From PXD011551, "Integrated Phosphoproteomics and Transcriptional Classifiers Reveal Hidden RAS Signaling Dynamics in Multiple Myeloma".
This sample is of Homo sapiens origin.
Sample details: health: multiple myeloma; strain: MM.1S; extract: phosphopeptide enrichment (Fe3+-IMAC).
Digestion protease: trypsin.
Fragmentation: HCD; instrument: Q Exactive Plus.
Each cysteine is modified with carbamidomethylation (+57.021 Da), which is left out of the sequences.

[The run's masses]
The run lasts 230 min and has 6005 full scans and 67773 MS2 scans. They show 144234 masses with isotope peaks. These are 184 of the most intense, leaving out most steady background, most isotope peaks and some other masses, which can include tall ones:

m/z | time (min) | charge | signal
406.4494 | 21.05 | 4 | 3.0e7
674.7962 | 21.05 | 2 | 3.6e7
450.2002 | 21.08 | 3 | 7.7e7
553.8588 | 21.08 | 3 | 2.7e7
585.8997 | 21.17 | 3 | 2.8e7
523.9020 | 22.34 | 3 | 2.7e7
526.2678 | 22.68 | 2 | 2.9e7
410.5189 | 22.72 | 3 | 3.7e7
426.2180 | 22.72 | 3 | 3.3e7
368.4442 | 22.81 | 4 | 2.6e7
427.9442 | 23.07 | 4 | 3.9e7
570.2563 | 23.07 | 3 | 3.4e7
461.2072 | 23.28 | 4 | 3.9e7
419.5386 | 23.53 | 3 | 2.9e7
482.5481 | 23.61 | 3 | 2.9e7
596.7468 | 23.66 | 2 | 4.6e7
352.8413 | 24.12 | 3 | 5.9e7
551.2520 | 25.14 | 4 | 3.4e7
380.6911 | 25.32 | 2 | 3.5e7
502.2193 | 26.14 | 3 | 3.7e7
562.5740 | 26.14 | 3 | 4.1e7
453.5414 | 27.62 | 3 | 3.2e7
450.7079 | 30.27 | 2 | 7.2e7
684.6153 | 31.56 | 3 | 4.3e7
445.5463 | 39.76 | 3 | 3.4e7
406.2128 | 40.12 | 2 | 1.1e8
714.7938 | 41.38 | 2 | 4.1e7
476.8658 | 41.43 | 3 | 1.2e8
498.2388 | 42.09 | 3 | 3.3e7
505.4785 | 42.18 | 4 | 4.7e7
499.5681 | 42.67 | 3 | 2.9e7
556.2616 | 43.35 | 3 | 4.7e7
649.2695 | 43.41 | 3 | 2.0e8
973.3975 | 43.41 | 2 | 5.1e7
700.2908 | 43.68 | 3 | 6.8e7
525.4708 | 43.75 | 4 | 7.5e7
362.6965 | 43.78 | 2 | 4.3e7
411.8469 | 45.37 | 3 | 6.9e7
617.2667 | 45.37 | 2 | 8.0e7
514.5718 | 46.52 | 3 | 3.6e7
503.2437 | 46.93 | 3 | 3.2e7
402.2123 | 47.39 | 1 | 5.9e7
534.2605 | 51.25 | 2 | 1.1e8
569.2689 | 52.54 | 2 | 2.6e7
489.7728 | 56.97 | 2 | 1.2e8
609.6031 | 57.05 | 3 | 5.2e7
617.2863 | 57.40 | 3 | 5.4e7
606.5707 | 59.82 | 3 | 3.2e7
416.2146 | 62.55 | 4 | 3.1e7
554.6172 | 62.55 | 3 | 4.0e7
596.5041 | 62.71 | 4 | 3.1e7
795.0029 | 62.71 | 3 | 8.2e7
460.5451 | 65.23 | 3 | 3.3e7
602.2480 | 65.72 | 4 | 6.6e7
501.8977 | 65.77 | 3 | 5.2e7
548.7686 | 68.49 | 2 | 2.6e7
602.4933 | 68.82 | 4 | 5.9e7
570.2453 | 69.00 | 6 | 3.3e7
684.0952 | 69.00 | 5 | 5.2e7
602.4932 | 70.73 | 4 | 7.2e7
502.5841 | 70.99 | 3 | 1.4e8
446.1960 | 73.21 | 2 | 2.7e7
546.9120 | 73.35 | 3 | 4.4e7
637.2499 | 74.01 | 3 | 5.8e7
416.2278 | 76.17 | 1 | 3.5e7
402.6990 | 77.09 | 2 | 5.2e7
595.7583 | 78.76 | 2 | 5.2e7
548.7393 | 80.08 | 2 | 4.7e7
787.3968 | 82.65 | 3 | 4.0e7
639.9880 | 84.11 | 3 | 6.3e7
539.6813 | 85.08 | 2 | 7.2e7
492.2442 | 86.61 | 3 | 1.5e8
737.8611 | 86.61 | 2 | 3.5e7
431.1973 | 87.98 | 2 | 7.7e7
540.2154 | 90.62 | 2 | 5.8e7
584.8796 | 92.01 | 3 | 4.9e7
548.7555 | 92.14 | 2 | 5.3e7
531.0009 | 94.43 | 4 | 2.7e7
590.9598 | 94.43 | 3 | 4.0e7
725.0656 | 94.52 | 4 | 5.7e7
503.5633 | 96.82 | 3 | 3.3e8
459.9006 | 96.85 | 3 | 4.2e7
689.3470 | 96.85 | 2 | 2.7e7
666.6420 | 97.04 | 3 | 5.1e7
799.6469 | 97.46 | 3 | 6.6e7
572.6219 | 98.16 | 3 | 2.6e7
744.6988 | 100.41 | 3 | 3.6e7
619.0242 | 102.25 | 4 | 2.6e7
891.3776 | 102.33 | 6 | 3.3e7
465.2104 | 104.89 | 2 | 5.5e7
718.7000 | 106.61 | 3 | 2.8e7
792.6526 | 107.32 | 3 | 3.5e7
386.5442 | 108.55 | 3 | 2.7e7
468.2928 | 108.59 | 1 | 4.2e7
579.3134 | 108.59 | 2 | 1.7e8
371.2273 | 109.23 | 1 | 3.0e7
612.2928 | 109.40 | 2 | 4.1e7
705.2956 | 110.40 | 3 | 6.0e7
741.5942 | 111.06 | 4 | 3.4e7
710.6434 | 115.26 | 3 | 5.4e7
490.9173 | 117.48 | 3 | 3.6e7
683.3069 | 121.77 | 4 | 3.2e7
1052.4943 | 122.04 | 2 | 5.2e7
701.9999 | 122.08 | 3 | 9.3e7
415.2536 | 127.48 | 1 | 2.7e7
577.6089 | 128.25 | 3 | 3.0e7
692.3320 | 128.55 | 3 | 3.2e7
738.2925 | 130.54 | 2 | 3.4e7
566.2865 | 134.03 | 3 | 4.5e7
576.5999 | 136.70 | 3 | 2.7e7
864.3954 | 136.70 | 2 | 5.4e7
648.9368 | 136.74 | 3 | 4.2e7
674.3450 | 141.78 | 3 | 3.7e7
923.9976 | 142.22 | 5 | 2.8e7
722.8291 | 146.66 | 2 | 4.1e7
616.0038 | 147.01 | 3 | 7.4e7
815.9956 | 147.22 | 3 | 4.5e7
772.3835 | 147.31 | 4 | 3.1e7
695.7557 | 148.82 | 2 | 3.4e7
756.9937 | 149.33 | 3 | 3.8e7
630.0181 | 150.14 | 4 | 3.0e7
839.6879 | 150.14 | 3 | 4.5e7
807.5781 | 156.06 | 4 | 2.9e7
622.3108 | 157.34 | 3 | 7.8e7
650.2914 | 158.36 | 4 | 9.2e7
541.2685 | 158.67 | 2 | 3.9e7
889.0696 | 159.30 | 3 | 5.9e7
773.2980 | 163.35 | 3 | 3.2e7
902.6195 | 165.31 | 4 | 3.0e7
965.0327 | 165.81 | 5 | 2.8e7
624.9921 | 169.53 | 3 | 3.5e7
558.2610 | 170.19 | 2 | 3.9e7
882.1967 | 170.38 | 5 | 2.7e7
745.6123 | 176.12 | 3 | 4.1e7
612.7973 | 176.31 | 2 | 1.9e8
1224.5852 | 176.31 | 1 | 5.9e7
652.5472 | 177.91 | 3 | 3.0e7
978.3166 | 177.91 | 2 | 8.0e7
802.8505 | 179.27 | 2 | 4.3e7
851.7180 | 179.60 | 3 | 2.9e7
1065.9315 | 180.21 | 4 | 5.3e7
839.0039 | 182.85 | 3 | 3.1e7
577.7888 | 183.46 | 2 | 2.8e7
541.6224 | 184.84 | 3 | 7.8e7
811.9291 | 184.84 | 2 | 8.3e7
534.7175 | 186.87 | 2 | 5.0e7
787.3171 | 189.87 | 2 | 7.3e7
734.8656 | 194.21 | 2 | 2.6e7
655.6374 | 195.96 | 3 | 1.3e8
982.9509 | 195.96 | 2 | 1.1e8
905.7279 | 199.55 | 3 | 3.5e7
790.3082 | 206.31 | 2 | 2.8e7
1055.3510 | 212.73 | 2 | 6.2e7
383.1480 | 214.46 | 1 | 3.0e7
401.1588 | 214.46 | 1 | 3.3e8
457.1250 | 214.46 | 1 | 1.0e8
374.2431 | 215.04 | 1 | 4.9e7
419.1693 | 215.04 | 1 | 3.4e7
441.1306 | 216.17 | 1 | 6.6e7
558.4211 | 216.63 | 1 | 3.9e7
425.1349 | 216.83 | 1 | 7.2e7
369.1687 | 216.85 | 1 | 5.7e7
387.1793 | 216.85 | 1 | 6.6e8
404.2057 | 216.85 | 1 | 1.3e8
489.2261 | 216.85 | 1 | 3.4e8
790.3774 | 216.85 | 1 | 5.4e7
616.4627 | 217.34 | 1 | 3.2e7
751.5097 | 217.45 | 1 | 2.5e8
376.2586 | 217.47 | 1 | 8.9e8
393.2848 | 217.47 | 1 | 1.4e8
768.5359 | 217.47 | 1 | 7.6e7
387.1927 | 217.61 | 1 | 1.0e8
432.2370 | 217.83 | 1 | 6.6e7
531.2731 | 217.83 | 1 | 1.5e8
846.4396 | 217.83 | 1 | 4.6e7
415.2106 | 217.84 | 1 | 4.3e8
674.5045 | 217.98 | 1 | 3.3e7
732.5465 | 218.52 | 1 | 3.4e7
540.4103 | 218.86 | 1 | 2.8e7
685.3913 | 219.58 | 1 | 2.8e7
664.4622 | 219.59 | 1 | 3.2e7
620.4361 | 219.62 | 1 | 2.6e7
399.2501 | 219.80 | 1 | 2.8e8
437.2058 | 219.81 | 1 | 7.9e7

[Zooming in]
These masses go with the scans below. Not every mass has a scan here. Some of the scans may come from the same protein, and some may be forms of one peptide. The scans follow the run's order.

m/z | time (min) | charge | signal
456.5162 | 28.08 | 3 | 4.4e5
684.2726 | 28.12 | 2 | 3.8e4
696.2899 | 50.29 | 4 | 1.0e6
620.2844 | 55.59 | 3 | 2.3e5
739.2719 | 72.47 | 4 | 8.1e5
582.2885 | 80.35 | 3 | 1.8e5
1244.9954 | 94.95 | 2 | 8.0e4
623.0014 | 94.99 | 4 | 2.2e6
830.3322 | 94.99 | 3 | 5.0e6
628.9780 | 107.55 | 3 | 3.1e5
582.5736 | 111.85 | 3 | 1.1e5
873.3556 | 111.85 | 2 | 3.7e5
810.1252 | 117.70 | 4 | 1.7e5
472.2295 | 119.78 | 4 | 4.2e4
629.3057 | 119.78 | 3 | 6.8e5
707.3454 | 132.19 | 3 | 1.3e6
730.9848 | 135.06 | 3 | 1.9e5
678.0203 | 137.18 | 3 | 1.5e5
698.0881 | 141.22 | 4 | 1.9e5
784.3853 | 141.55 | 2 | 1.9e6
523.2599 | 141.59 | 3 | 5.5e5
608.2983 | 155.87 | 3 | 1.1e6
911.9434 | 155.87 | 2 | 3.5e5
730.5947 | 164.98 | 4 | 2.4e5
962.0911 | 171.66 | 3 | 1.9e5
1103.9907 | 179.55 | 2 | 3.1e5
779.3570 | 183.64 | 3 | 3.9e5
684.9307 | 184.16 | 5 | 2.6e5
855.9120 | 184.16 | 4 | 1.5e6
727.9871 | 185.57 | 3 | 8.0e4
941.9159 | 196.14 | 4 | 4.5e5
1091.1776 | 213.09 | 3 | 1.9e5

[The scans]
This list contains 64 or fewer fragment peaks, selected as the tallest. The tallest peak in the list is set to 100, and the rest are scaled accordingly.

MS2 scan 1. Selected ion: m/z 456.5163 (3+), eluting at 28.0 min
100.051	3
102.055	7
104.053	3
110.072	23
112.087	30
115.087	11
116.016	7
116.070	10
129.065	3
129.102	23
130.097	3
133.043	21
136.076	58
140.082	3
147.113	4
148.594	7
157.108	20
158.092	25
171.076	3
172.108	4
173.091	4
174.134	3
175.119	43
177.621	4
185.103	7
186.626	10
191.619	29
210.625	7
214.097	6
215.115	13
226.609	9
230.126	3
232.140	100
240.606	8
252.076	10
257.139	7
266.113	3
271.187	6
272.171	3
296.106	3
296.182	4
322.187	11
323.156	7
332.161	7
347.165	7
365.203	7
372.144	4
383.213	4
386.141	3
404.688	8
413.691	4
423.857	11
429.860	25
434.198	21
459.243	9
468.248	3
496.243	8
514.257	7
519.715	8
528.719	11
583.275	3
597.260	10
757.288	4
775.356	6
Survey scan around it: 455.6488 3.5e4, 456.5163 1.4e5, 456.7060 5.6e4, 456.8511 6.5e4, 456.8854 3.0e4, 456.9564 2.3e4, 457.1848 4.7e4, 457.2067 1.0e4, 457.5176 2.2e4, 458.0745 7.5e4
Top candidate: RRS(+79.97)MCYSDGR, probability 0.99
Peak annotations: M immonium = 104.053 | R-NH3 immonium = 112.087 | C(cam) immonium = 133.043 | Y immonium = 136.076 | b2-NH3^2 = 148.594 | b2^2 = 157.108 | y1-NH3 = 158.092 | y1 = 175.119 | b3-H3PO4^2 = 191.619 | y2-NH3 = 215.115 | y2 = 232.140 | b3^2 = 240.606 | b4-H3PO4^2 = 257.139 | b2-NH3 = 296.182 | y3 = 347.165 | b5^2 = 386.141 | p-H3PO4^3 = 423.857 | y4 = 434.198 | b8-H3PO4^2 = 519.715 | y5 = 597.260 | y6 = 757.288

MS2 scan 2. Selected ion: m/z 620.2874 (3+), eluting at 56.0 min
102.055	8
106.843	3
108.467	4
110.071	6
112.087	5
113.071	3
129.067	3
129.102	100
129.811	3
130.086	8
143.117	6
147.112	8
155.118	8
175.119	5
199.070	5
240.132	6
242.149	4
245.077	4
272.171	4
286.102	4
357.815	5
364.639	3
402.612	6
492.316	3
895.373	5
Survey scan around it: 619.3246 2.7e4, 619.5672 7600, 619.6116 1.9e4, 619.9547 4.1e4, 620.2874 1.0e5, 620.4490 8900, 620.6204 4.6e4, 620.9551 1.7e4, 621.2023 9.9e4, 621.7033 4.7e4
Top candidate: not identified

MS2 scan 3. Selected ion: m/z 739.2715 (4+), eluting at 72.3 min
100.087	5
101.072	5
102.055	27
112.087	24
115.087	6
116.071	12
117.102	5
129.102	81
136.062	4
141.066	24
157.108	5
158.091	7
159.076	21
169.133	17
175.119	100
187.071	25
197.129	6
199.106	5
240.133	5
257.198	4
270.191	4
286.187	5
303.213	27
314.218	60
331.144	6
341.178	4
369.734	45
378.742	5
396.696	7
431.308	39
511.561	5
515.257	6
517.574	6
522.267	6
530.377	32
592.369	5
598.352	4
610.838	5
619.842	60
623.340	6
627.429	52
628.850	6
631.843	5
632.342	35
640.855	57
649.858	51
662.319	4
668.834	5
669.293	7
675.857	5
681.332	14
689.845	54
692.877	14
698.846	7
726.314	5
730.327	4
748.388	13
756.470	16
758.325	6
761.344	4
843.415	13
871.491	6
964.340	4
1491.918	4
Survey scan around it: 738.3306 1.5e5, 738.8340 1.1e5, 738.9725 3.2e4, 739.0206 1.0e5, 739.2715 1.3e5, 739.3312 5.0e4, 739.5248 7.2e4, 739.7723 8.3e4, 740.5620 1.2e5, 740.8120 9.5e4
Top candidate: none found

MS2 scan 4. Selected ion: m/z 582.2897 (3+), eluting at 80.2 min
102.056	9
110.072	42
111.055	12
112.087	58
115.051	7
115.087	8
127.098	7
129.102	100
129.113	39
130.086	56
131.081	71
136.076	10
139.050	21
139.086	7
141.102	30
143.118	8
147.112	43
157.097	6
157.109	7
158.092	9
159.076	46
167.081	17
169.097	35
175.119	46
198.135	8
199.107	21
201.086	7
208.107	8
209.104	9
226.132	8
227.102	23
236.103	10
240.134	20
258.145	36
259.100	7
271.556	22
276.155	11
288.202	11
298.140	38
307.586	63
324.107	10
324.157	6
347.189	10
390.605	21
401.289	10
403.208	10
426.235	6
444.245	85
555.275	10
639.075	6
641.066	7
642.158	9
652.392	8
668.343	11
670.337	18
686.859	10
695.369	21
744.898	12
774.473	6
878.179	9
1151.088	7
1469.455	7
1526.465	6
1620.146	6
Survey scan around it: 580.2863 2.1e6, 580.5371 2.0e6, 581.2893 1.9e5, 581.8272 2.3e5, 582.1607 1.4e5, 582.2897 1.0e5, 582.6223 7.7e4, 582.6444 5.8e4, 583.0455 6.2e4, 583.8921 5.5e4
Top candidate: SAVGARGS(+79.97)PETNHLIR, probability 0.70 or SAVGARGSPET(+79.97)NHLIR, probability 0.25
Peak annotations (best match): E immonium = 102.056 | H immonium = 110.072 | R-NH3 immonium = 112.087 | R immonium = 129.113 | a2 = 131.081 | y1-H2O = 157.109 | y1-NH3 = 158.092 | b2 = 159.076 | y1 = 175.119 | b3-H2O = 240.134 | b3 = 258.145 | y2 = 288.202 | y3 = 401.289 | b12-H3PO4^2 = 555.275 | y5 = 652.392 | b8-H3PO4 = 668.343 | y13-H3PO4^2 = 695.369 | y14-H3PO4^2 = 744.898

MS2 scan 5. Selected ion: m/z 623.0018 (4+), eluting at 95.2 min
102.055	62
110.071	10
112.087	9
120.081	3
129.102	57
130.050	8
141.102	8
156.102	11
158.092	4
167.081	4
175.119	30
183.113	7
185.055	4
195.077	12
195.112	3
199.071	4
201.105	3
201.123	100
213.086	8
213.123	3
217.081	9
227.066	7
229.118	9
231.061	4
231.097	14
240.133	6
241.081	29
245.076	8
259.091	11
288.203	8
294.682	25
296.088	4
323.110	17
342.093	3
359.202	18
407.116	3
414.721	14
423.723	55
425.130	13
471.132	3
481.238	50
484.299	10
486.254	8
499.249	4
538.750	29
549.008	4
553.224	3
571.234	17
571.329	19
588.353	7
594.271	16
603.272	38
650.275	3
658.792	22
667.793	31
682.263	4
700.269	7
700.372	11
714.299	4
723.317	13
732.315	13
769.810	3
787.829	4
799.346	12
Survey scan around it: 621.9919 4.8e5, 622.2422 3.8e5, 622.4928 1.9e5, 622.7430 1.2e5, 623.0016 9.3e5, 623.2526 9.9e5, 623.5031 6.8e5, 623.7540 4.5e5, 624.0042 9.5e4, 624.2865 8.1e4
Top candidate: DIKEES(+79.97)DEEEEDDEESGRLR, probability 0.99
Peak annotations: E immonium = 102.055 | R-NH3 immonium = 112.087 | y1-NH3 = 158.092 | y1 = 175.119 | internal-ES-H2O = 199.071 | a2 = 201.123 | internal-ES = 217.081 | internal-DE-H2O = 227.066 | b2 = 229.118 | internal-DD = 231.061 | internal-EE-CO = 231.097 | internal-EE-H2O = 241.081 | internal-DE = 245.076 | internal-EE = 259.091 | y2 = 288.203 | y5^2 = 294.682 | y6^2 = 359.202 | y7-H2O^2 = 414.721 | y7^2 = 423.723 | y8^2 = 481.238 | y4-NH3 = 484.299 | b4 = 486.254 | y9^2 = 538.750 | y5-NH3 = 571.329 | y5 = 588.353 | y10-H2O^2 = 594.271 | y10^2 = 603.272 | y11-H2O^2 = 658.792 | y11^2 = 667.793 | y6-NH3 = 700.372 | y12^2 = 732.315 | y13-H2O^2 = 787.829 | b7-H3PO4 = 799.346

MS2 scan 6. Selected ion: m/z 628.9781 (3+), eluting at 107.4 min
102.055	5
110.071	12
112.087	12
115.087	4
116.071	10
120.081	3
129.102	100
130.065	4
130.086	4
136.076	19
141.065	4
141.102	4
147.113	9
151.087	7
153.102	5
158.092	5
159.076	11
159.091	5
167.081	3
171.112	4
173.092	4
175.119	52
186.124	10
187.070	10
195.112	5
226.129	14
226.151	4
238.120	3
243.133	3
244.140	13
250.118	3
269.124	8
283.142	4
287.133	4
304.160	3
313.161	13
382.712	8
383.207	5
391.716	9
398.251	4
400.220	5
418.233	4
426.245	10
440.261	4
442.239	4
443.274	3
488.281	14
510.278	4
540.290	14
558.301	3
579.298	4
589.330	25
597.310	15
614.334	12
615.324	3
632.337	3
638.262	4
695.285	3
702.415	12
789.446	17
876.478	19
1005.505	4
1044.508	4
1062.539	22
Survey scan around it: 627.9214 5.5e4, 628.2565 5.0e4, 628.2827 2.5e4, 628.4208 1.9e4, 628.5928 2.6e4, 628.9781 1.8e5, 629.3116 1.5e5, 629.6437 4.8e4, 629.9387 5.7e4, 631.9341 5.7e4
Top candidate: RSS(+79.97)LNGKGESSLTALER, probability 0.60 or RS(+79.97)SLNGKGESSLTALER, probability 0.35
Peak annotations (best match): E immonium = 102.055 | R-NH3 immonium = 112.087 | y1-NH3 = 158.092 | internal-GE-CO = 159.076 | internal-TA = 173.092 | y1 = 175.119 | internal-GK = 186.124 | internal-GE = 187.070 | b2-H2O = 226.129 | internal-LE = 243.133 | b2 = 244.140 | y2-NH3 = 287.133 | y2 = 304.160 | b3-H3PO4 = 313.161 | b8-H3PO4^2 = 391.716 | y3-NH3 = 400.220 | b4-H3PO4 = 426.245 | y4 = 488.281 | b5-H3PO4 = 540.290 | y5 = 589.330 | b6-H3PO4 = 597.310 | y12-H2O^2 = 615.324 | b5 = 638.262 | b6 = 695.285 | y6 = 702.415 | y7 = 789.446 | y8 = 876.478 | y10 = 1062.539

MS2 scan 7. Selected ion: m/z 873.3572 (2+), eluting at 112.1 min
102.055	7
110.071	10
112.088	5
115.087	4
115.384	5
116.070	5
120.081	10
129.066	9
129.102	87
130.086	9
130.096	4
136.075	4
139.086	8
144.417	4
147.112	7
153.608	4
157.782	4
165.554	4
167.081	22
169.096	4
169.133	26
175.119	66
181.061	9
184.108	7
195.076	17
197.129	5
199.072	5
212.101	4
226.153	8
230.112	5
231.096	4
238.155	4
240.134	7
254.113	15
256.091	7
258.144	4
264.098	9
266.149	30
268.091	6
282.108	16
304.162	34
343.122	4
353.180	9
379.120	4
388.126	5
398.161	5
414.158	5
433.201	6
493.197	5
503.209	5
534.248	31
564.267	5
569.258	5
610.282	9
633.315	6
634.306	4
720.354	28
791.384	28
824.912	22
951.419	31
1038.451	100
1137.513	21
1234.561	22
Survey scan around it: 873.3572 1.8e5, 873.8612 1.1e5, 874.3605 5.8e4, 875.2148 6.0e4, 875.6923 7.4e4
Top candidate: AGTDS(+79.97)PVSCASVTEER, probability 0.95
Peak annotations: E immonium = 102.055 | R-NH3 immonium = 112.088 | b2 = 129.066 | internal-PV-CO = 169.133 | y1 = 175.119 | internal-PV = 197.129 | b3-H2O = 212.101 | b3 = 230.112 | internal-TE = 231.096 | internal-ASV-H2O = 240.134 | internal-ASV = 258.144 | y2 = 304.162 | b5-H3PO4 = 414.158 | y3 = 433.201 | y4 = 534.248 | y10^2 = 569.258 | b7-H3PO4 = 610.282 | y5 = 633.315 | y6 = 720.354 | y7 = 791.384 | y8 = 951.419 | y9 = 1038.451 | y10 = 1137.513 | y11 = 1234.561

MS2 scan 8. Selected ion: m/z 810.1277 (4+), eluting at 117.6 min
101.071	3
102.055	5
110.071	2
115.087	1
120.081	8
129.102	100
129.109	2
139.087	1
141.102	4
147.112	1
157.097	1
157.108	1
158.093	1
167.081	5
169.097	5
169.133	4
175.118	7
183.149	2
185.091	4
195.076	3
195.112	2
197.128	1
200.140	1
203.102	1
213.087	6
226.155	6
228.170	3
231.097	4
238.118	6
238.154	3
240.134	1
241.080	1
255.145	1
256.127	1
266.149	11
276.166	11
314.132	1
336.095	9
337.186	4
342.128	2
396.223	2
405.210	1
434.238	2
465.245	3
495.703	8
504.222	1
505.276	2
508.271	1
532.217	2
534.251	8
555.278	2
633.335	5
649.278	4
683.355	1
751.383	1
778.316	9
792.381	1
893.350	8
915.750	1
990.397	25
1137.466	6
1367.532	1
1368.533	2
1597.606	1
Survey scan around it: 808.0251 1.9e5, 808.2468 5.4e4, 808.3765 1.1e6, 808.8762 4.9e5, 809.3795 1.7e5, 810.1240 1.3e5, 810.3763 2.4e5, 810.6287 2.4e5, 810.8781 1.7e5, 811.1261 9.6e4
Top candidate: VKPAS(+79.97)PVAQPKEEAKTETEFPDEDEETR, probability 0.45 or VKPASPVAQPKEEAKTET(+79.97)EFPDEDEETR, probability 0.25 or VKPASPVAQPKEEAKT(+79.97)ETEFPDEDEETR, probability 0.20
Peak annotations (best match): Q immonium = 101.071 | E immonium = 102.055 | F immonium = 120.081 | y1-H2O = 157.108 | y1-NH3 = 158.093 | y1 = 175.118 | b2 = 228.170 | y2 = 276.166 | internal-PAS(+79.97) = 336.095 | internal-PDE = 342.128 | internal-PVAQ = 396.223 | y3 = 405.210 | y8^2 = 495.703 | internal-PAS(+79.97)PV = 532.217 | y4 = 534.251 | internal-PKEEA = 555.278 | y5 = 649.278 | y6 = 778.316 | y7 = 893.350 | y8 = 990.397 | y9 = 1137.466

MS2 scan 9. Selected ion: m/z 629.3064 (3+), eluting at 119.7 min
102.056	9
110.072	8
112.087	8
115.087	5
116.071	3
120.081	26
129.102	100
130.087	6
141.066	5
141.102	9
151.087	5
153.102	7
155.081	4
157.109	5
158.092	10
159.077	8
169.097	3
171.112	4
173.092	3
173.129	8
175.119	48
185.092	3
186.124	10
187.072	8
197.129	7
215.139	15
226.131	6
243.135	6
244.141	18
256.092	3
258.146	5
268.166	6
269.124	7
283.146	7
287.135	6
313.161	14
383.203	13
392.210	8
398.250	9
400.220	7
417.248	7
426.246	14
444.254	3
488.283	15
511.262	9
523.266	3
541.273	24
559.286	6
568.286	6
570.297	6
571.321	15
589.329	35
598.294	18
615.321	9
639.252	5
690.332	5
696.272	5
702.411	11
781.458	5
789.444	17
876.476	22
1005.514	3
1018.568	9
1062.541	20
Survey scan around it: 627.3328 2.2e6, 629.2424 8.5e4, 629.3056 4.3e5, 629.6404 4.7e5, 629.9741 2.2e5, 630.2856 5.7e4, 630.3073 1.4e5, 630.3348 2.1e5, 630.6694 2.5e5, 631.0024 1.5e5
Top candidate: RSS(+79.97)LN(+0.98)GKGESSLTALER, probability 0.90
Peak annotations: E immonium = 102.056 | R-NH3 immonium = 112.087 | internal-TA-H2O = 155.081 | y1-H2O = 157.109 | y1-NH3 = 158.092 | internal-GE-CO = 159.077 | internal-TA = 173.092 | y1 = 175.119 | internal-GK = 186.124 | internal-GE = 187.072 | internal-LT-H2O = 197.129 | internal-LT = 215.139 | b2-H2O = 226.131 | internal-LE = 243.135 | b2 = 244.141 | y2-NH3 = 287.135 | b3-H3PO4 = 313.161 | b8-H3PO4^2 = 392.210 | y3-NH3 = 400.220 | y3 = 417.248 | b4-H3PO4 = 426.246 | y4 = 488.283 | y10-NH3^2 = 523.266 | b5-H3PO4 = 541.273 | y5-H2O = 571.321 | y5 = 589.329 | b6-H3PO4 = 598.294 | y12-H2O^2 = 615.321 | b5 = 639.252 | b6 = 696.272 | y6 = 702.411 | y7 = 789.444 | y8 = 876.476 | y9 = 1005.514 | y10 = 1062.541

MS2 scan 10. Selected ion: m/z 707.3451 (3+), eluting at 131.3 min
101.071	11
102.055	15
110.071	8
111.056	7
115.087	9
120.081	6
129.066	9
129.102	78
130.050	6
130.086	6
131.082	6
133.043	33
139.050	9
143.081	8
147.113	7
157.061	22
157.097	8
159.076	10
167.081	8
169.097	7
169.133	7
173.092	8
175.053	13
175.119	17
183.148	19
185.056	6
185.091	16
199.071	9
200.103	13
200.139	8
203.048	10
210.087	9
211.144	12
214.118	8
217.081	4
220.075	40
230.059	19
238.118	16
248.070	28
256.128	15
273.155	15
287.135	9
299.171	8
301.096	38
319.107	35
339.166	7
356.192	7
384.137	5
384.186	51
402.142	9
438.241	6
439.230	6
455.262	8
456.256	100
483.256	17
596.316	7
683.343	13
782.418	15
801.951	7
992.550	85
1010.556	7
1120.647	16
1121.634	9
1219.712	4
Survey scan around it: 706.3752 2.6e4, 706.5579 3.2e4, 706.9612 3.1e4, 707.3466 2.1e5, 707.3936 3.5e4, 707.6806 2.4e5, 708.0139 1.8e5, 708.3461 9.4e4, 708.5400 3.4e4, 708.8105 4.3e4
Top candidate: CSATPSAQVKPIVSAS(+79.97)PPSR, probability 0.90 or CSATPSAQVKPIVS(+79.97)ASPPSR, probability 0.10
Peak annotations (best match): Q immonium = 101.071 | internal-SA-CO = 131.082 | a1 = 133.043 | internal-PS-CO = 157.097 | internal-SA = 159.076 | internal-PS-H2O = 167.081 | internal-AT = 173.092 | y1 = 175.119 | internal-PI-CO = 183.148 | internal-PS = 185.091 | internal-AQ = 200.103 | internal-PI = 211.144 | a2 = 220.075 | b2-H2O = 230.059 | internal-PSA-H2O = 238.118 | b2 = 248.070 | internal-PSA = 256.128 | internal-SAQ = 287.135 | internal-AQV = 299.171 | b3-H2O = 301.096 | b3 = 319.107 | internal-PSAQ = 384.186 | b4-H2O = 402.142 | y4-H2O = 438.241 | y4-NH3 = 439.230 | y4 = 456.256 | internal-PSAQV = 483.256 | y6-H3PO4 = 596.316 | y7-H3PO4 = 683.343 | y8-H3PO4 = 782.418 | y16-H3PO4^2 = 801.951 | y10-H3PO4 = 992.550 | y11-H3PO4 = 1120.647 | y12-H3PO4 = 1219.712

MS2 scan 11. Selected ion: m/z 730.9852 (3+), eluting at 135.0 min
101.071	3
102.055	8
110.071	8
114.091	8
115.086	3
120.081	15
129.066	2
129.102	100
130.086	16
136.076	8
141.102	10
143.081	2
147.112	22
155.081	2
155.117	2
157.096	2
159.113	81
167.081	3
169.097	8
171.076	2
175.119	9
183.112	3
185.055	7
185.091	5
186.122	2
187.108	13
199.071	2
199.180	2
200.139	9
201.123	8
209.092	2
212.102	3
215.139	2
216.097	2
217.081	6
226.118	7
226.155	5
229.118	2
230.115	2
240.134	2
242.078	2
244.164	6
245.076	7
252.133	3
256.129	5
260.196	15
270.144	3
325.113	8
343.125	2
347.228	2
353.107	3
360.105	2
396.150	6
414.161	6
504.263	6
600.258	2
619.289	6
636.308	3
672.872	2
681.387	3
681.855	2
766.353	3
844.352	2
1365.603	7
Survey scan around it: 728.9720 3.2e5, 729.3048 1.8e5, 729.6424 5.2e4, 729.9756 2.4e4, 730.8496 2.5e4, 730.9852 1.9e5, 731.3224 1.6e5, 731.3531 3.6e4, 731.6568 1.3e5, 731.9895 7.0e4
Top candidate: SVS(+79.97)N(+0.98)GTAKPATSENFDEDLK, probability 0.90
Peak annotations: E immonium = 102.055 | F immonium = 120.081 | y1-H2O = 129.102 | y1-NH3 = 130.086 | y1 = 147.112 | a2 = 159.113 | b2-H2O = 169.097 | b2 = 187.108 | internal-GTA-H2O = 212.102 | internal-GTA = 230.115 | internal-PAT-H2O = 252.133 | b3-H3PO4 = 256.129 | y2 = 260.196 | internal-PAT = 270.144 | internal-DED = 360.105 | y4 = 504.263 | b7-H3PO4 = 600.258 | y5 = 619.289 | y6 = 766.353 | b16^2 = 844.352 | y12 = 1365.603

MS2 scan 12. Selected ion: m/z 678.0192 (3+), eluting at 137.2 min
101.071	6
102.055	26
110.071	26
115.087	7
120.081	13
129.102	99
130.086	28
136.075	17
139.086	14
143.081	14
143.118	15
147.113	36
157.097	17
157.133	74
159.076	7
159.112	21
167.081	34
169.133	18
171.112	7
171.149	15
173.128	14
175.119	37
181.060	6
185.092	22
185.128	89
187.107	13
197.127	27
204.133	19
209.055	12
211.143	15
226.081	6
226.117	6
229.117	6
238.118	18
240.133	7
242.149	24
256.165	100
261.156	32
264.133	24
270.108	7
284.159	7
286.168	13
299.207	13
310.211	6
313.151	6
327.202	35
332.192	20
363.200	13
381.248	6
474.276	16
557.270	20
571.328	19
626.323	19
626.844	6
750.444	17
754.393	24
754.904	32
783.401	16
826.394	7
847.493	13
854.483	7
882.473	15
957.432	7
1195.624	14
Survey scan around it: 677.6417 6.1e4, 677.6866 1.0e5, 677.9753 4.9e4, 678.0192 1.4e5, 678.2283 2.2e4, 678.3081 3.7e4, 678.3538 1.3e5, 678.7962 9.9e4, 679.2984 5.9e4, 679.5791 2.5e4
Top candidate: ALAAVPSAGSVQRVPS(+79.97)GAAGGK via the M+1 peak, probability 0.90 or ALAAVPSAGS(+79.97)VQRVPSGAAGGK via the M+1 peak, probability 0.05
Peak annotations (best match): Q immonium = 101.071 | y1-H2O = 129.102 | y1-NH3 = 130.086 | y1 = 147.113 | a2 = 157.133 | b2 = 185.128 | y2-NH3 = 187.107 | y2 = 204.133 | internal-AAV = 242.149 | b3 = 256.165 | y3 = 261.156 | internal-VPS = 284.159 | a4 = 299.207 | internal-PSAG = 313.151 | b4 = 327.202 | y4 = 332.192 | y9-H3PO4^2 = 363.200 | y8-H3PO4 = 626.323 | y14-H3PO4^2 = 626.844

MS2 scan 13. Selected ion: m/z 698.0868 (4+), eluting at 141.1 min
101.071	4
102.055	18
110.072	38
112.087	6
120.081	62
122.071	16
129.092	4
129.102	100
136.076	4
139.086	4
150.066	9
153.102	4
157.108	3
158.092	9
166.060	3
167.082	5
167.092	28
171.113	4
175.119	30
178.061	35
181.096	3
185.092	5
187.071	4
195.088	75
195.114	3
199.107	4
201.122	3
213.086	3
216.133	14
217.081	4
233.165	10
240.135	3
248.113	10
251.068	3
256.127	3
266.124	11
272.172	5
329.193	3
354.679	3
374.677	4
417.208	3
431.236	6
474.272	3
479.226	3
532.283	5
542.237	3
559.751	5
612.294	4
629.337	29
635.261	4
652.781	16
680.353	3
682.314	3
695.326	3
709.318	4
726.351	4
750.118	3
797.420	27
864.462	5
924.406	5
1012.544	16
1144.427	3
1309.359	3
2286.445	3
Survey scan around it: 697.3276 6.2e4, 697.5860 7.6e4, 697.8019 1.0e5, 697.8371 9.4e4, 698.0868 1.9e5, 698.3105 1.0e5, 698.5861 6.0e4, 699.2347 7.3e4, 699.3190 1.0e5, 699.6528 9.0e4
Top candidate: GHAGNPRDPTDEGIFISKVS(+79.97)PTGAAGR via the M+2 peak, probability 0.90
Peak annotations: E immonium = 102.055 | H immonium = 110.072 | R-NH3 immonium = 112.087 | F immonium = 120.081 | y1-H2O = 157.108 | y1-NH3 = 158.092 | a2 = 167.092 | internal-GI = 171.113 | y1 = 175.119 | internal-PT-H2O = 181.096 | internal-DP-CO = 185.092 | internal-EG = 187.071 | b2 = 195.088 | internal-PT = 199.107 | internal-IS = 201.122 | internal-DP = 213.086 | internal-SK = 216.133 | internal-TD = 217.081 | b3-H2O = 248.113 | internal-PTG = 256.127 | b3 = 266.124 | y5 = 431.236 | y6 = 532.283 | b11^2 = 559.751 | y7 = 629.337 | b13^2 = 652.781 | internal-PRDPTD = 682.314 | b14^2 = 709.318 | y9-H3PO4 = 797.420 | y11-H3PO4 = 1012.544

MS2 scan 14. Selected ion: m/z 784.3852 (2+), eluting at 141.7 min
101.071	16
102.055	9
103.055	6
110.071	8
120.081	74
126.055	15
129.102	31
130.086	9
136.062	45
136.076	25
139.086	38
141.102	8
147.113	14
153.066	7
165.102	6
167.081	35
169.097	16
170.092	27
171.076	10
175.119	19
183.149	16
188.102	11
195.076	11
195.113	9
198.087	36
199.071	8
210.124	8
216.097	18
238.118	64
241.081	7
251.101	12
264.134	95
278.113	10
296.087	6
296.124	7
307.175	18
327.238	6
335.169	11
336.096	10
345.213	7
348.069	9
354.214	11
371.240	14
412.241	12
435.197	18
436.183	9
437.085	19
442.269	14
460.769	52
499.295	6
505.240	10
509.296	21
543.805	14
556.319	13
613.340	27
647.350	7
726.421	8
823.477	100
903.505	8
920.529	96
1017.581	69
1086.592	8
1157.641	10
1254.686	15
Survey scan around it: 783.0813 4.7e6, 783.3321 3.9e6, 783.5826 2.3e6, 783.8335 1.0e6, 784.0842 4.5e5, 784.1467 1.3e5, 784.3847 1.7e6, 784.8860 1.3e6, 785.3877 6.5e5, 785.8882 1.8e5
Top candidate: QSPAS(+79.97)PPPLGGGAPVR, probability 0.99
Peak annotations: a1 = 101.071 | internal-PA-CO = 141.102 | internal-PA = 169.097 | y1 = 175.119 | a2 = 188.102 | internal-PP = 195.113 | b2-H2O = 198.087 | b2-NH3 = 199.071 | b2 = 216.097 | b3-NH3 = 296.124 | internal-PAS(+79.97) = 336.096 | y3-NH3 = 354.214 | y3 = 371.240 | y9^2 = 412.241 | y10^2 = 460.769 | y5 = 499.295 | y11^2 = 509.296 | y12-H3PO4^2 = 543.805 | y6 = 556.319 | y7 = 613.340 | y8 = 726.421 | y9 = 823.477 | y10-NH3 = 903.505 | y10 = 920.529 | y11 = 1017.581 | y12-H3PO4 = 1086.592 | y13-H3PO4 = 1157.641 | y14-H3PO4 = 1254.686

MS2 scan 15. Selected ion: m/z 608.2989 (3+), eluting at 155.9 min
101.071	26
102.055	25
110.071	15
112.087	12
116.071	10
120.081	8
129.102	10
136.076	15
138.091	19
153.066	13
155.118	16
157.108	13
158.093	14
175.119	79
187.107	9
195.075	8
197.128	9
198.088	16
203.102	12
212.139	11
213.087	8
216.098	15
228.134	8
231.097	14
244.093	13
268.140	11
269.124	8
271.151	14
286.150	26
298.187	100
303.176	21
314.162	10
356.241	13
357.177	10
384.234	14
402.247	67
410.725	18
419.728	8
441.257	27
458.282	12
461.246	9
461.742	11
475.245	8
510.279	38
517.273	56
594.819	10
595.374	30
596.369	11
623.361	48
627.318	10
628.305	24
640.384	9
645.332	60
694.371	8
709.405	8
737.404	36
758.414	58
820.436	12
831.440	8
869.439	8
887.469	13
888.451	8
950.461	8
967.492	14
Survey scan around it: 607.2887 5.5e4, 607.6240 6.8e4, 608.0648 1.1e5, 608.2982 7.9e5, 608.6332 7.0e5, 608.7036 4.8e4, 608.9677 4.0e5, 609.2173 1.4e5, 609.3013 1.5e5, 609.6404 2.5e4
Top candidate: RNLGS(+79.97)INTELQDVQR, probability 0.99
Peak annotations: Q immonium = 101.071 | E immonium = 102.055 | R-NH3 immonium = 112.087 | y1-H2O = 157.108 | y1-NH3 = 158.093 | y1 = 175.119 | internal-NT-H2O = 198.088 | internal-TE-CO = 203.102 | internal-TE-H2O = 213.087 | internal-NT = 216.098 | internal-NL = 228.134 | internal-TE = 231.097 | internal-QD = 244.093 | b2 = 271.151 | y2-NH3 = 286.150 | y2 = 303.176 | y5-H2O^2 = 314.162 | a3 = 356.241 | internal-LQD = 357.177 | b3 = 384.234 | y3 = 402.247 | b8-H3PO4^2 = 419.728 | b4 = 441.257 | b5-H3PO4 = 510.279 | y4 = 517.273 | b6-H3PO4 = 623.361 | y5-H2O = 627.318 | y5-NH3 = 628.305 | y5 = 645.332 | b7-H3PO4 = 737.404 | y6 = 758.414 | y7-H2O = 869.439 | b9-H3PO4 = 967.492

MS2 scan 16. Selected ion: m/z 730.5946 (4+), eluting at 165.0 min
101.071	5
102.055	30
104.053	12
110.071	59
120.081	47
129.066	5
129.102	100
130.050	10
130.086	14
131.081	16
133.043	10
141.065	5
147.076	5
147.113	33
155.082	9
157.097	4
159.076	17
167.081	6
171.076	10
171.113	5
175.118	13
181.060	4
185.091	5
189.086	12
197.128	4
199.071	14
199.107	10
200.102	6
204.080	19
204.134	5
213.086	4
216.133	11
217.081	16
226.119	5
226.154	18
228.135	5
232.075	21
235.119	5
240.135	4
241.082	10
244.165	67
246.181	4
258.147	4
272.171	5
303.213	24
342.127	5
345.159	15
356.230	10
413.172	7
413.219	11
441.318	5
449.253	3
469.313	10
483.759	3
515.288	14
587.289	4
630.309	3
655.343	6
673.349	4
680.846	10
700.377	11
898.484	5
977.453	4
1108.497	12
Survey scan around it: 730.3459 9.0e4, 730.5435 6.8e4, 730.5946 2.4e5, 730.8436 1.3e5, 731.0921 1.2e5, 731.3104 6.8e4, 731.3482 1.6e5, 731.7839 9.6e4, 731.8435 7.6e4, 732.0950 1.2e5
Top candidate: CAIKGGLLTSEEDSGFSTS(+79.97)PKDNSLPK via the M+1 peak, probability 0.40 or CAIKGGLLTSEEDSGFS(+79.97)TSPKDNSLPK via the M+1 peak, probability 0.20 or CAIKGGLLT(+79.97)SEEDSGFSTSPKDNSLPK via the M+1 peak, probability 0.10 or CAIKGGLLTSEEDSGFST(+79.97)SPKDNSLPK via the M+1 peak, probability 0.05
Peak annotations (best match): E immonium = 102.055 | F immonium = 120.081 | y1-H2O = 129.102 | y1-NH3 = 130.086 | a1 = 133.043 | y1 = 147.113 | a2 = 204.080 | y2-H2O = 226.154 | internal-GGL = 228.135 | b2 = 232.075 | y2 = 244.165 | b3 = 345.159 | internal-IKGG = 356.230 | b9-NH3^2 = 449.253 | b6 = 587.289 | b12^2 = 630.309 | y6-H2O = 655.343 | y6 = 673.349 | b7 = 700.377 | y8 = 898.484

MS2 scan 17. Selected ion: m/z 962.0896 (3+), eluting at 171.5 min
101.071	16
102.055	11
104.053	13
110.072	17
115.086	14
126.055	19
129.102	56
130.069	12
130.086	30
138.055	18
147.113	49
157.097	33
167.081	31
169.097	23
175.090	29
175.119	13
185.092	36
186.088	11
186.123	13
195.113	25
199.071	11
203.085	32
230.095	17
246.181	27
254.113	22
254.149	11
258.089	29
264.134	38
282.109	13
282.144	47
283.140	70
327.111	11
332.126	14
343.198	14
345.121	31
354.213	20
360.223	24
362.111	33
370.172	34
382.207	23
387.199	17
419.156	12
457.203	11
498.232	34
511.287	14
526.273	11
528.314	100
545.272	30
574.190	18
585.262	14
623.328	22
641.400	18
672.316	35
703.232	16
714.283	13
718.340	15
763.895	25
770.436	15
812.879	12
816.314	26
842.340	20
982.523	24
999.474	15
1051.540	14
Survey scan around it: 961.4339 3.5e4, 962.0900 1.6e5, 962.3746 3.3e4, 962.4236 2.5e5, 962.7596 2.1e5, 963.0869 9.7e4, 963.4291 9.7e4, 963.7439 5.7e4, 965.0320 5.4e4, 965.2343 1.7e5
Top candidate: MAESPCSPSGQQPPSPPS(+79.97)PDELPANVK, probability 0.99
Peak annotations: Q immonium = 101.071 | E immonium = 102.055 | M immonium = 104.053 | y1-H2O = 129.102 | y1-NH3 = 130.086 | y1 = 147.113 | a2 = 175.090 | b2 = 203.085 | y2 = 246.181 | internal-PPS-H2O = 264.134 | internal-PPS = 282.144 | internal-PAN = 283.140 | internal-SPC-H2O = 327.111 | b3 = 332.126 | y3-NH3 = 343.198 | internal-SPC = 345.121 | y3 = 360.223 | internal-PPS(+79.97) = 362.111 | internal-PSGQ = 370.172 | internal-PANV = 382.207 | b4 = 419.156 | internal-PSGQQ = 498.232 | y5-NH3 = 511.287 | y10-H3PO4^2 = 526.273 | y5 = 528.314 | internal-PPS(+79.97)PD = 574.190 | y12-H3PO4^2 = 623.328 | y6 = 641.400 | y12^2 = 672.316 | internal-PPS(+79.97)PDE = 703.232 | y15-H3PO4^2 = 763.895 | y7 = 770.436 | y15^2 = 812.879 | y9 = 982.523 | y10-H3PO4 = 1051.540

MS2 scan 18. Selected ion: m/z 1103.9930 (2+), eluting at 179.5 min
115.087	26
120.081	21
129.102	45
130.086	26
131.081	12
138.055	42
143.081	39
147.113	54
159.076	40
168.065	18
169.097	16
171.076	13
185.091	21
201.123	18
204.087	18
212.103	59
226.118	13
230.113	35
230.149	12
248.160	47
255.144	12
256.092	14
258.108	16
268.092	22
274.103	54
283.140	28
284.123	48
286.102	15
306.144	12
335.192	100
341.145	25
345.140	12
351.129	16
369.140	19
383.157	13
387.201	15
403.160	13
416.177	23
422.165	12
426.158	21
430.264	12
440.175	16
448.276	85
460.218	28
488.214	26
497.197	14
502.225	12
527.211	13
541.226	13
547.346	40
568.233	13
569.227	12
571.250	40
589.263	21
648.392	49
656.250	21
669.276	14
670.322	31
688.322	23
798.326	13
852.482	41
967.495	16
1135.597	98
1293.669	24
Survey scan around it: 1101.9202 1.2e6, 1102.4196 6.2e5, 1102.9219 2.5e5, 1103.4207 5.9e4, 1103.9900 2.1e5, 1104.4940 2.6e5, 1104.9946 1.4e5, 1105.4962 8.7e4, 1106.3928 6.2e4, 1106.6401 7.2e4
Top candidate: AASADSTT(+79.97)EGTPADGFTVLSTK, probability 0.40 or AASADST(+79.97)TEGTPADGFTVLSTK, probability 0.35 or AASADS(+79.97)TTEGTPADGFTVLSTK, probability 0.20
Peak annotations (best match): a2 = 115.087 | F immonium = 120.081 | y1-H2O = 129.102 | y1-NH3 = 130.086 | internal-AS-CO = 131.081 | b2 = 143.081 | y1 = 147.113 | internal-AS = 159.076 | internal-PA = 169.097 | internal-TV = 201.123 | b3-H2O = 212.103 | b3 = 230.113 | y2-H2O = 230.149 | y2 = 248.160 | internal-SAD-H2O = 256.092 | internal-SAD = 274.103 | b4-H2O = 283.140 | internal-PAD = 284.123 | internal-GFT = 306.144 | y3 = 335.192 | internal-PADG = 341.145 | internal-ASAD = 345.140 | b5 = 416.177 | y4-H2O = 430.264 | y4 = 448.276 | internal-PADGF = 488.214 | y5 = 547.346 | internal-PADGFT = 589.263 | y6 = 648.392 | y8 = 852.482 | y11 = 1135.597 | y13 = 1293.669

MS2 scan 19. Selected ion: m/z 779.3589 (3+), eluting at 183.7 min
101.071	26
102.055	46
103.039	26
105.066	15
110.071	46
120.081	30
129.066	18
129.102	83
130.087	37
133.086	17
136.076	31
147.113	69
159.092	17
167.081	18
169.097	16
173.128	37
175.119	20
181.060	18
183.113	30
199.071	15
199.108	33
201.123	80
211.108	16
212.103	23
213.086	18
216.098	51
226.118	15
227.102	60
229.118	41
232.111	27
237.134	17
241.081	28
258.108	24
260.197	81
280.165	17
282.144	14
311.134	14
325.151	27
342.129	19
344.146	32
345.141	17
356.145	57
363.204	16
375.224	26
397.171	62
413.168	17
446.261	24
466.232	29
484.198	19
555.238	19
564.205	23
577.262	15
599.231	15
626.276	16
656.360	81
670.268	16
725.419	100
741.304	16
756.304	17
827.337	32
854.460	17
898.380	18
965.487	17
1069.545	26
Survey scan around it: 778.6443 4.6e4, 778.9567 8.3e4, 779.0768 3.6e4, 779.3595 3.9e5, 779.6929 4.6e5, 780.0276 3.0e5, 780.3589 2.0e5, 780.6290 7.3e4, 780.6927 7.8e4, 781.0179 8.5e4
Top candidate: VEDPEEGAAASISQEPS(+79.97)LADIK, probability 0.90 or VEDPEEGAAASIS(+79.97)QEPSLADIK, probability 0.05
Peak annotations (best match): Q immonium = 101.071 | E immonium = 102.055 | y1-H2O = 129.102 | y1-NH3 = 130.087 | y1 = 147.113 | a2 = 201.123 | b2-H2O = 211.108 | b2 = 229.118 | internal-EGA = 258.108 | y2 = 260.197 | internal-EDP = 342.129 | b3 = 344.146 | internal-SQE = 345.141 | internal-PEE = 356.145 | y3 = 375.224 | internal-PEEG = 413.168 | y4 = 446.261 | internal-PEEGAA = 555.238 | internal-PS(+79.97)LAD = 564.205 | y7-H3PO4 = 725.419 | b7 = 756.304 | b8 = 827.337 | y8-H3PO4 = 854.460 | b9 = 898.380 | y10-H3PO4 = 1069.545

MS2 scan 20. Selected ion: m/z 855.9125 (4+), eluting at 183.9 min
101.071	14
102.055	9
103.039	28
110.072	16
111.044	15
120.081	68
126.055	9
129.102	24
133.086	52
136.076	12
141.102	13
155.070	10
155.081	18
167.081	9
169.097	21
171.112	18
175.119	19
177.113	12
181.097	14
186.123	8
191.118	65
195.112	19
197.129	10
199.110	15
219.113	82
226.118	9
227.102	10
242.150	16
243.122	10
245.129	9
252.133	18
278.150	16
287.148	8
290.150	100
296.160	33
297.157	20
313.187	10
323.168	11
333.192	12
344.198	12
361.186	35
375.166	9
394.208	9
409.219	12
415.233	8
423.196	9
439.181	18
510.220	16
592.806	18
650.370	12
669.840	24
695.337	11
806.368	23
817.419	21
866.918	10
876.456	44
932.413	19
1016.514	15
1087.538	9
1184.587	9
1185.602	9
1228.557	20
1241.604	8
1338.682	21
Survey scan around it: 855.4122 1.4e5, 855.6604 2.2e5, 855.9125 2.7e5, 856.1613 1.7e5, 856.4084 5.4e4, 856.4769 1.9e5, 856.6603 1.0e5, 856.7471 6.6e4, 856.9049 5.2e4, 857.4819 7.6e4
Top candidate: AFAAVPTSHPPEDAPAQPPTPGPAAS(+79.97)PEQLSFR via the M+2 peak, probability 0.90
Peak annotations: Q immonium = 101.071 | E immonium = 102.055 | H immonium = 110.072 | F immonium = 120.081 | internal-AP-CO = 141.102 | internal-PG = 155.081 | internal-AP = 169.097 | internal-AV = 171.112 | y1 = 175.119 | a2 = 191.118 | internal-PP = 195.112 | internal-VP = 197.129 | b2 = 219.113 | internal-QP = 226.118 | internal-PE = 227.102 | internal-QL = 242.150 | internal-PGP = 252.133 | internal-PPT-H2O = 278.150 | b3 = 290.150 | internal-PPT = 296.160 | internal-PAQ = 297.157 | internal-QPP = 323.168 | a4 = 333.192 | b4 = 361.186 | internal-PAQP = 394.208 | y3 = 409.219 | internal-PTSH = 423.196 | internal-PPED = 439.181 | internal-PPEDA = 510.220 | y11-H3PO4^2 = 592.806 | y13-H3PO4^2 = 669.840 | y16-H3PO4^2 = 817.419 | y7 = 876.456 | y9-H3PO4 = 1016.514 | y13-H3PO4 = 1338.682

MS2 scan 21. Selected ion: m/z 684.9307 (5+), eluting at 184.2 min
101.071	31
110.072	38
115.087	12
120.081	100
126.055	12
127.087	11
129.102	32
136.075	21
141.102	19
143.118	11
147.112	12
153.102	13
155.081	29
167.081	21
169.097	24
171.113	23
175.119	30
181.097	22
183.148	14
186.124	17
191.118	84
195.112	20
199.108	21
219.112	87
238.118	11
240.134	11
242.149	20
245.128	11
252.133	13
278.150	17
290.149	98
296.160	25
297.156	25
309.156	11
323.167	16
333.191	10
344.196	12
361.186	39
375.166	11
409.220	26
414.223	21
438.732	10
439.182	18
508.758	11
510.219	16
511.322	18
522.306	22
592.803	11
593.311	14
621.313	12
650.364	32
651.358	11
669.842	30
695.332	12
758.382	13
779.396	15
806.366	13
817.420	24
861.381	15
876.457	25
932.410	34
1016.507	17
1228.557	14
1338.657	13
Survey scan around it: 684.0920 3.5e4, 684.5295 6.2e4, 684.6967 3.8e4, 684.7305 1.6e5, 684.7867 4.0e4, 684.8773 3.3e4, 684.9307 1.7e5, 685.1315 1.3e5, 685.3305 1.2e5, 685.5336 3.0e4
Top candidate: AFAAVPTSHPPEDAPAQPPTPGPAAS(+79.97)PEQLSFR via the M+2 peak, probability 0.90
Peak annotations: Q immonium = 101.071 | H immonium = 110.072 | F immonium = 120.081 | internal-PG-CO = 127.087 | internal-AP-CO = 141.102 | internal-AV-CO = 143.118 | internal-PG = 155.081 | internal-AP = 169.097 | internal-AV = 171.113 | y1 = 175.119 | internal-PT-H2O = 181.097 | a2 = 191.118 | internal-PP = 195.112 | internal-PT = 199.108 | b2 = 219.112 | internal-APA = 240.134 | internal-QL = 242.149 | internal-PGP = 252.133 | internal-PPT-H2O = 278.150 | b3 = 290.149 | internal-PPT = 296.160 | internal-PAQ = 297.156 | a4 = 333.191 | b4 = 361.186 | y3 = 409.220 | y7^2 = 438.732 | internal-PPED = 439.182 | y9-H3PO4^2 = 508.758 | internal-PPEDA = 510.219 | y4 = 522.306 | y11-H3PO4^2 = 592.803 | y11-H3PO4^2 iso1 = 593.311 | y12-H3PO4^2 = 621.313 | y5 = 650.364 | y13-H3PO4^2 = 669.842 | y6 = 779.396 | y16-H3PO4^2 = 817.420 | y7 = 876.457 | y9-H3PO4 = 1016.507

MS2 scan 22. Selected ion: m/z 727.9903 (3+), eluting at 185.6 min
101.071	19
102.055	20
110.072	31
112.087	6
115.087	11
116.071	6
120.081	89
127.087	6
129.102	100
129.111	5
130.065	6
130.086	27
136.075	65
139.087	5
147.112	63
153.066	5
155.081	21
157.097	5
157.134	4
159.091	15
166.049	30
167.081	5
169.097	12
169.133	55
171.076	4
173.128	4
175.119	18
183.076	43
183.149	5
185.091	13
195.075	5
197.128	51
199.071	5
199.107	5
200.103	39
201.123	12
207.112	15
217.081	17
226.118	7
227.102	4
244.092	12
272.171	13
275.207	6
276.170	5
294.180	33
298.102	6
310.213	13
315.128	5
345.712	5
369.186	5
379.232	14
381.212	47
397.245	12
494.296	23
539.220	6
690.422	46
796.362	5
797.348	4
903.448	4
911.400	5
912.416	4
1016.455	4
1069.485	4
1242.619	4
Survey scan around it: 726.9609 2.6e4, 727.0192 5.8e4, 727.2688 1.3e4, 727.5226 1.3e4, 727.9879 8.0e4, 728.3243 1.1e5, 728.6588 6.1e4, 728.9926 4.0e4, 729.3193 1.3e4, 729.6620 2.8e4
Top candidate: AQDTIS(+79.97)RGSDDS(+79.97)VPVISFK, probability 0.20 or AQDT(+79.97)ISRGSDDS(+79.97)VPVISFK, probability 0.20 or AQDTISRGS(+79.97)DDS(+79.97)VPVISFK, probability 0.15 or AQDTIS(+79.97)RGS(+79.97)DDSVPVISFK, probability 0.10
Peak annotations (best match): Q immonium = 101.071 | R-NH3 immonium = 112.087 | F immonium = 120.081 | y1-H2O = 129.102 | y1-NH3 = 130.086 | y1 = 147.112 | b2-NH3 = 183.076 | b2 = 200.103 | y2-H2O = 276.170 | y2 = 294.180 | b3-NH3 = 298.102 | internal-PVI = 310.213 | b3 = 315.128 | y6^2 = 345.712 | y3 = 381.212 | internal-PVIS = 397.245 | y4 = 494.296 | y6 = 690.422

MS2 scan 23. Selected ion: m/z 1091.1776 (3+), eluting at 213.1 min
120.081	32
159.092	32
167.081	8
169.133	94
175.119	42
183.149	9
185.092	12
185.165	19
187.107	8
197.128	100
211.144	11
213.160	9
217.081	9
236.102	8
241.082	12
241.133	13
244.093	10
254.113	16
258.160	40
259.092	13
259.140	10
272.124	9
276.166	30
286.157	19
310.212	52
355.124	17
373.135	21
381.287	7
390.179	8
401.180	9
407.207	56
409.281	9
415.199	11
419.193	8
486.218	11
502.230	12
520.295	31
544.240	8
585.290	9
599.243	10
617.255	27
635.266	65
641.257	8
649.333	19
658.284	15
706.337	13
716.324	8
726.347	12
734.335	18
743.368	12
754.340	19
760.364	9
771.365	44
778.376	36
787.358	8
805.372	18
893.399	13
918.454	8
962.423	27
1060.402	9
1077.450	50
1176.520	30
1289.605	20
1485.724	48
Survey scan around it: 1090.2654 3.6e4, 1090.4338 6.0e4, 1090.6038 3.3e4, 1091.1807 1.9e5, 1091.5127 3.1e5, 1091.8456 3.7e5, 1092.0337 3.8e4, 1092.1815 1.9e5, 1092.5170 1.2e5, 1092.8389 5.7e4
Top candidate: WVEENIPSSFTDVALPVLVDS(+79.97)DEEIMTR, probability 0.99
Peak annotations: F immonium = 120.081 | W immonium = 159.092 | internal-PS-H2O = 167.081 | internal-PV-CO = 169.133 | y1 = 175.119 | internal-IP-CO = 183.149 | internal-PS = 185.092 | internal-VL-CO = 185.165 | internal-PV = 197.128 | internal-IP = 211.144 | internal-VL = 213.160 | internal-TD = 217.081 | internal-EE-H2O = 241.082 | internal-EN = 244.093 | internal-PSS-H2O = 254.113 | a2 = 258.160 | internal-EE = 259.092 | y2-NH3 = 259.140 | internal-PSS = 272.124 | y2 = 276.166 | b2 = 286.157 | internal-LPV = 310.212 | internal-EEN-H2O = 355.124 | internal-EEN = 373.135 | y3-NH3 = 390.179 | y3 = 407.207 | internal-PVLV = 409.281 | b3 = 415.199 | internal-PSSF = 419.193 | internal-EENI = 486.218 | y4 = 520.295 | b4 = 544.240 | internal-PSSFTD = 635.266 | b5-NH3 = 641.257 | y5 = 649.333 | b5 = 658.284 | y13-H3PO4^2 = 743.368 | b6-NH3 = 754.340 | y6-H2O = 760.364 | b6 = 771.365 | y6 = 778.376 | y7 = 893.399 | y8-H3PO4 = 962.423 | y8 = 1060.402 | y9-H3PO4 = 1077.450 | y10-H3PO4 = 1176.520 | y11-H3PO4 = 1289.605 | y13-H3PO4 = 1485.724

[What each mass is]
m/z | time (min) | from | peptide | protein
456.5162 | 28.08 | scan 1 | RRS(+79.97)MCYSDGR | CDCA2
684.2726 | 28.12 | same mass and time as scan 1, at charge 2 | RRS(+79.97)MCYSDGR | CDCA2
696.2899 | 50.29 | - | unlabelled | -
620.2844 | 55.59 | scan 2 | unlabelled | -
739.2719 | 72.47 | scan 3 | unlabelled | -
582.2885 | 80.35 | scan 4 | SAVGARGS(+79.97)PETNHLIR (site uncertain) | CDCA2
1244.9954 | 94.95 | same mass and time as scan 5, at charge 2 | DIKEES(+79.97)DEEEEDDEESGRLR | RBM33
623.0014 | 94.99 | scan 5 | DIKEES(+79.97)DEEEEDDEESGRLR | RBM33
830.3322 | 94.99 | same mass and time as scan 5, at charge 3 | DIKEES(+79.97)DEEEEDDEESGRLR | RBM33
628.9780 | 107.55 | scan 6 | RSS(+79.97)LNGKGESSLTALER (site uncertain) | CDCA2
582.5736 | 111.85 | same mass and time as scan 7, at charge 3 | AGTDS(+79.97)PVSCASVTEER | CDCA2
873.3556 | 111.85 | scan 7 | AGTDS(+79.97)PVSCASVTEER | CDCA2
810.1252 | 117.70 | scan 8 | VKPAS(+79.97)PVAQPKEEAKTETEFPDEDEETR (site uncertain) | RBM33
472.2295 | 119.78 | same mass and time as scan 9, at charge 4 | RSS(+79.97)LN(+0.98)GKGESSLTALER | CDCA2
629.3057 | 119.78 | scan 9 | RSS(+79.97)LN(+0.98)GKGESSLTALER | CDCA2
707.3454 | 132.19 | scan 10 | CSATPSAQVKPIVSAS(+79.97)PPSR (site uncertain) | RBM33
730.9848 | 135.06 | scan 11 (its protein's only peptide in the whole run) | SVS(+79.97)N(+0.98)GTAKPATSENFDEDLK | TMEM87B (rests on one peptide)
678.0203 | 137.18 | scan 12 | ALAAVPSAGSVQRVPS(+79.97)GAAGGK via the M+1 peak (site uncertain) | SCRIB
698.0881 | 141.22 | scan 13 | GHAGNPRDPTDEGIFISKVS(+79.97)PTGAAGR via the M+2 peak | SCRIB
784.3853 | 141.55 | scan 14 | QSPAS(+79.97)PPPLGGGAPVR | SCRIB
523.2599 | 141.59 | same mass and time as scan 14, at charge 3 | QSPAS(+79.97)PPPLGGGAPVR | SCRIB
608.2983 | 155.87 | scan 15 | RNLGS(+79.97)INTELQDVQR | SEC22B
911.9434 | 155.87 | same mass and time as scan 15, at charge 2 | RNLGS(+79.97)INTELQDVQR | SEC22B
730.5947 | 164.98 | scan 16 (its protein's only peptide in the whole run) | CAIKGGLLTSEEDSGFSTS(+79.97)PKDNSLPK via the M+1 peak (only a guess) | ZNF148, if the peptide is right (rests on one peptide)
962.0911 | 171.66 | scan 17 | MAESPCSPSGQQPPSPPS(+79.97)PDELPANVK | SCRIB
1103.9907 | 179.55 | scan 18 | AASADSTT(+79.97)EGTPADGFTVLSTK (site uncertain) | MACROH2A1
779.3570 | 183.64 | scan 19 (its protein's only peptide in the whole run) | VEDPEEGAAASISQEPS(+79.97)LADIK (site uncertain) | SLC12A6 (or a close relative) (rests on one peptide)
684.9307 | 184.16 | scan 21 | AFAAVPTSHPPEDAPAQPPTPGPAAS(+79.97)PEQLSFR via the M+2 peak | SCRIB
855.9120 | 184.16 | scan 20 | AFAAVPTSHPPEDAPAQPPTPGPAAS(+79.97)PEQLSFR via the M+2 peak | SCRIB
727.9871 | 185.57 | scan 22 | AQDTIS(+79.97)RGSDDS(+79.97)VPVISFK (only a guess) | RPS6KC1, if the peptide is right
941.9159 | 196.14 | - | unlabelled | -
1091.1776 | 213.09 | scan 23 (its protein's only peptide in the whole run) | WVEENIPSSFTDVALPVLVDS(+79.97)DEEIMTR | TMEM87B (rests on one peptide)

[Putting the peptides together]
- Scans 1, 4, 6, 7 and 9: 4 peptides of Cell division cycle-associated protein 2 (CDCA2, Q69YH5). These scans cover residues 91-106, 706-721, 831-840 and 998-1014 of its 1023 residues.
- Scans 5, 8 and 10: 3 peptides of RNA-binding protein 33 (RBM33, Q96EV2). These scans cover residues 200-219, 726-745 and 761-788 of its 1170 residues.
- Scans 11 and 23: 2 peptides of Transmembrane protein 87B (TMEM87B, Q96K49). These scans cover residues 494-541 of its 555 residues.
- Scans 12, 13, 14, 17, 20 and 21: 5 peptides of Protein scribble homolog (SCRIB, Q14160). These scans cover residues 1121-1147, 1270-1318, 1323-1355 and 1444-1459 of its 1655 residues.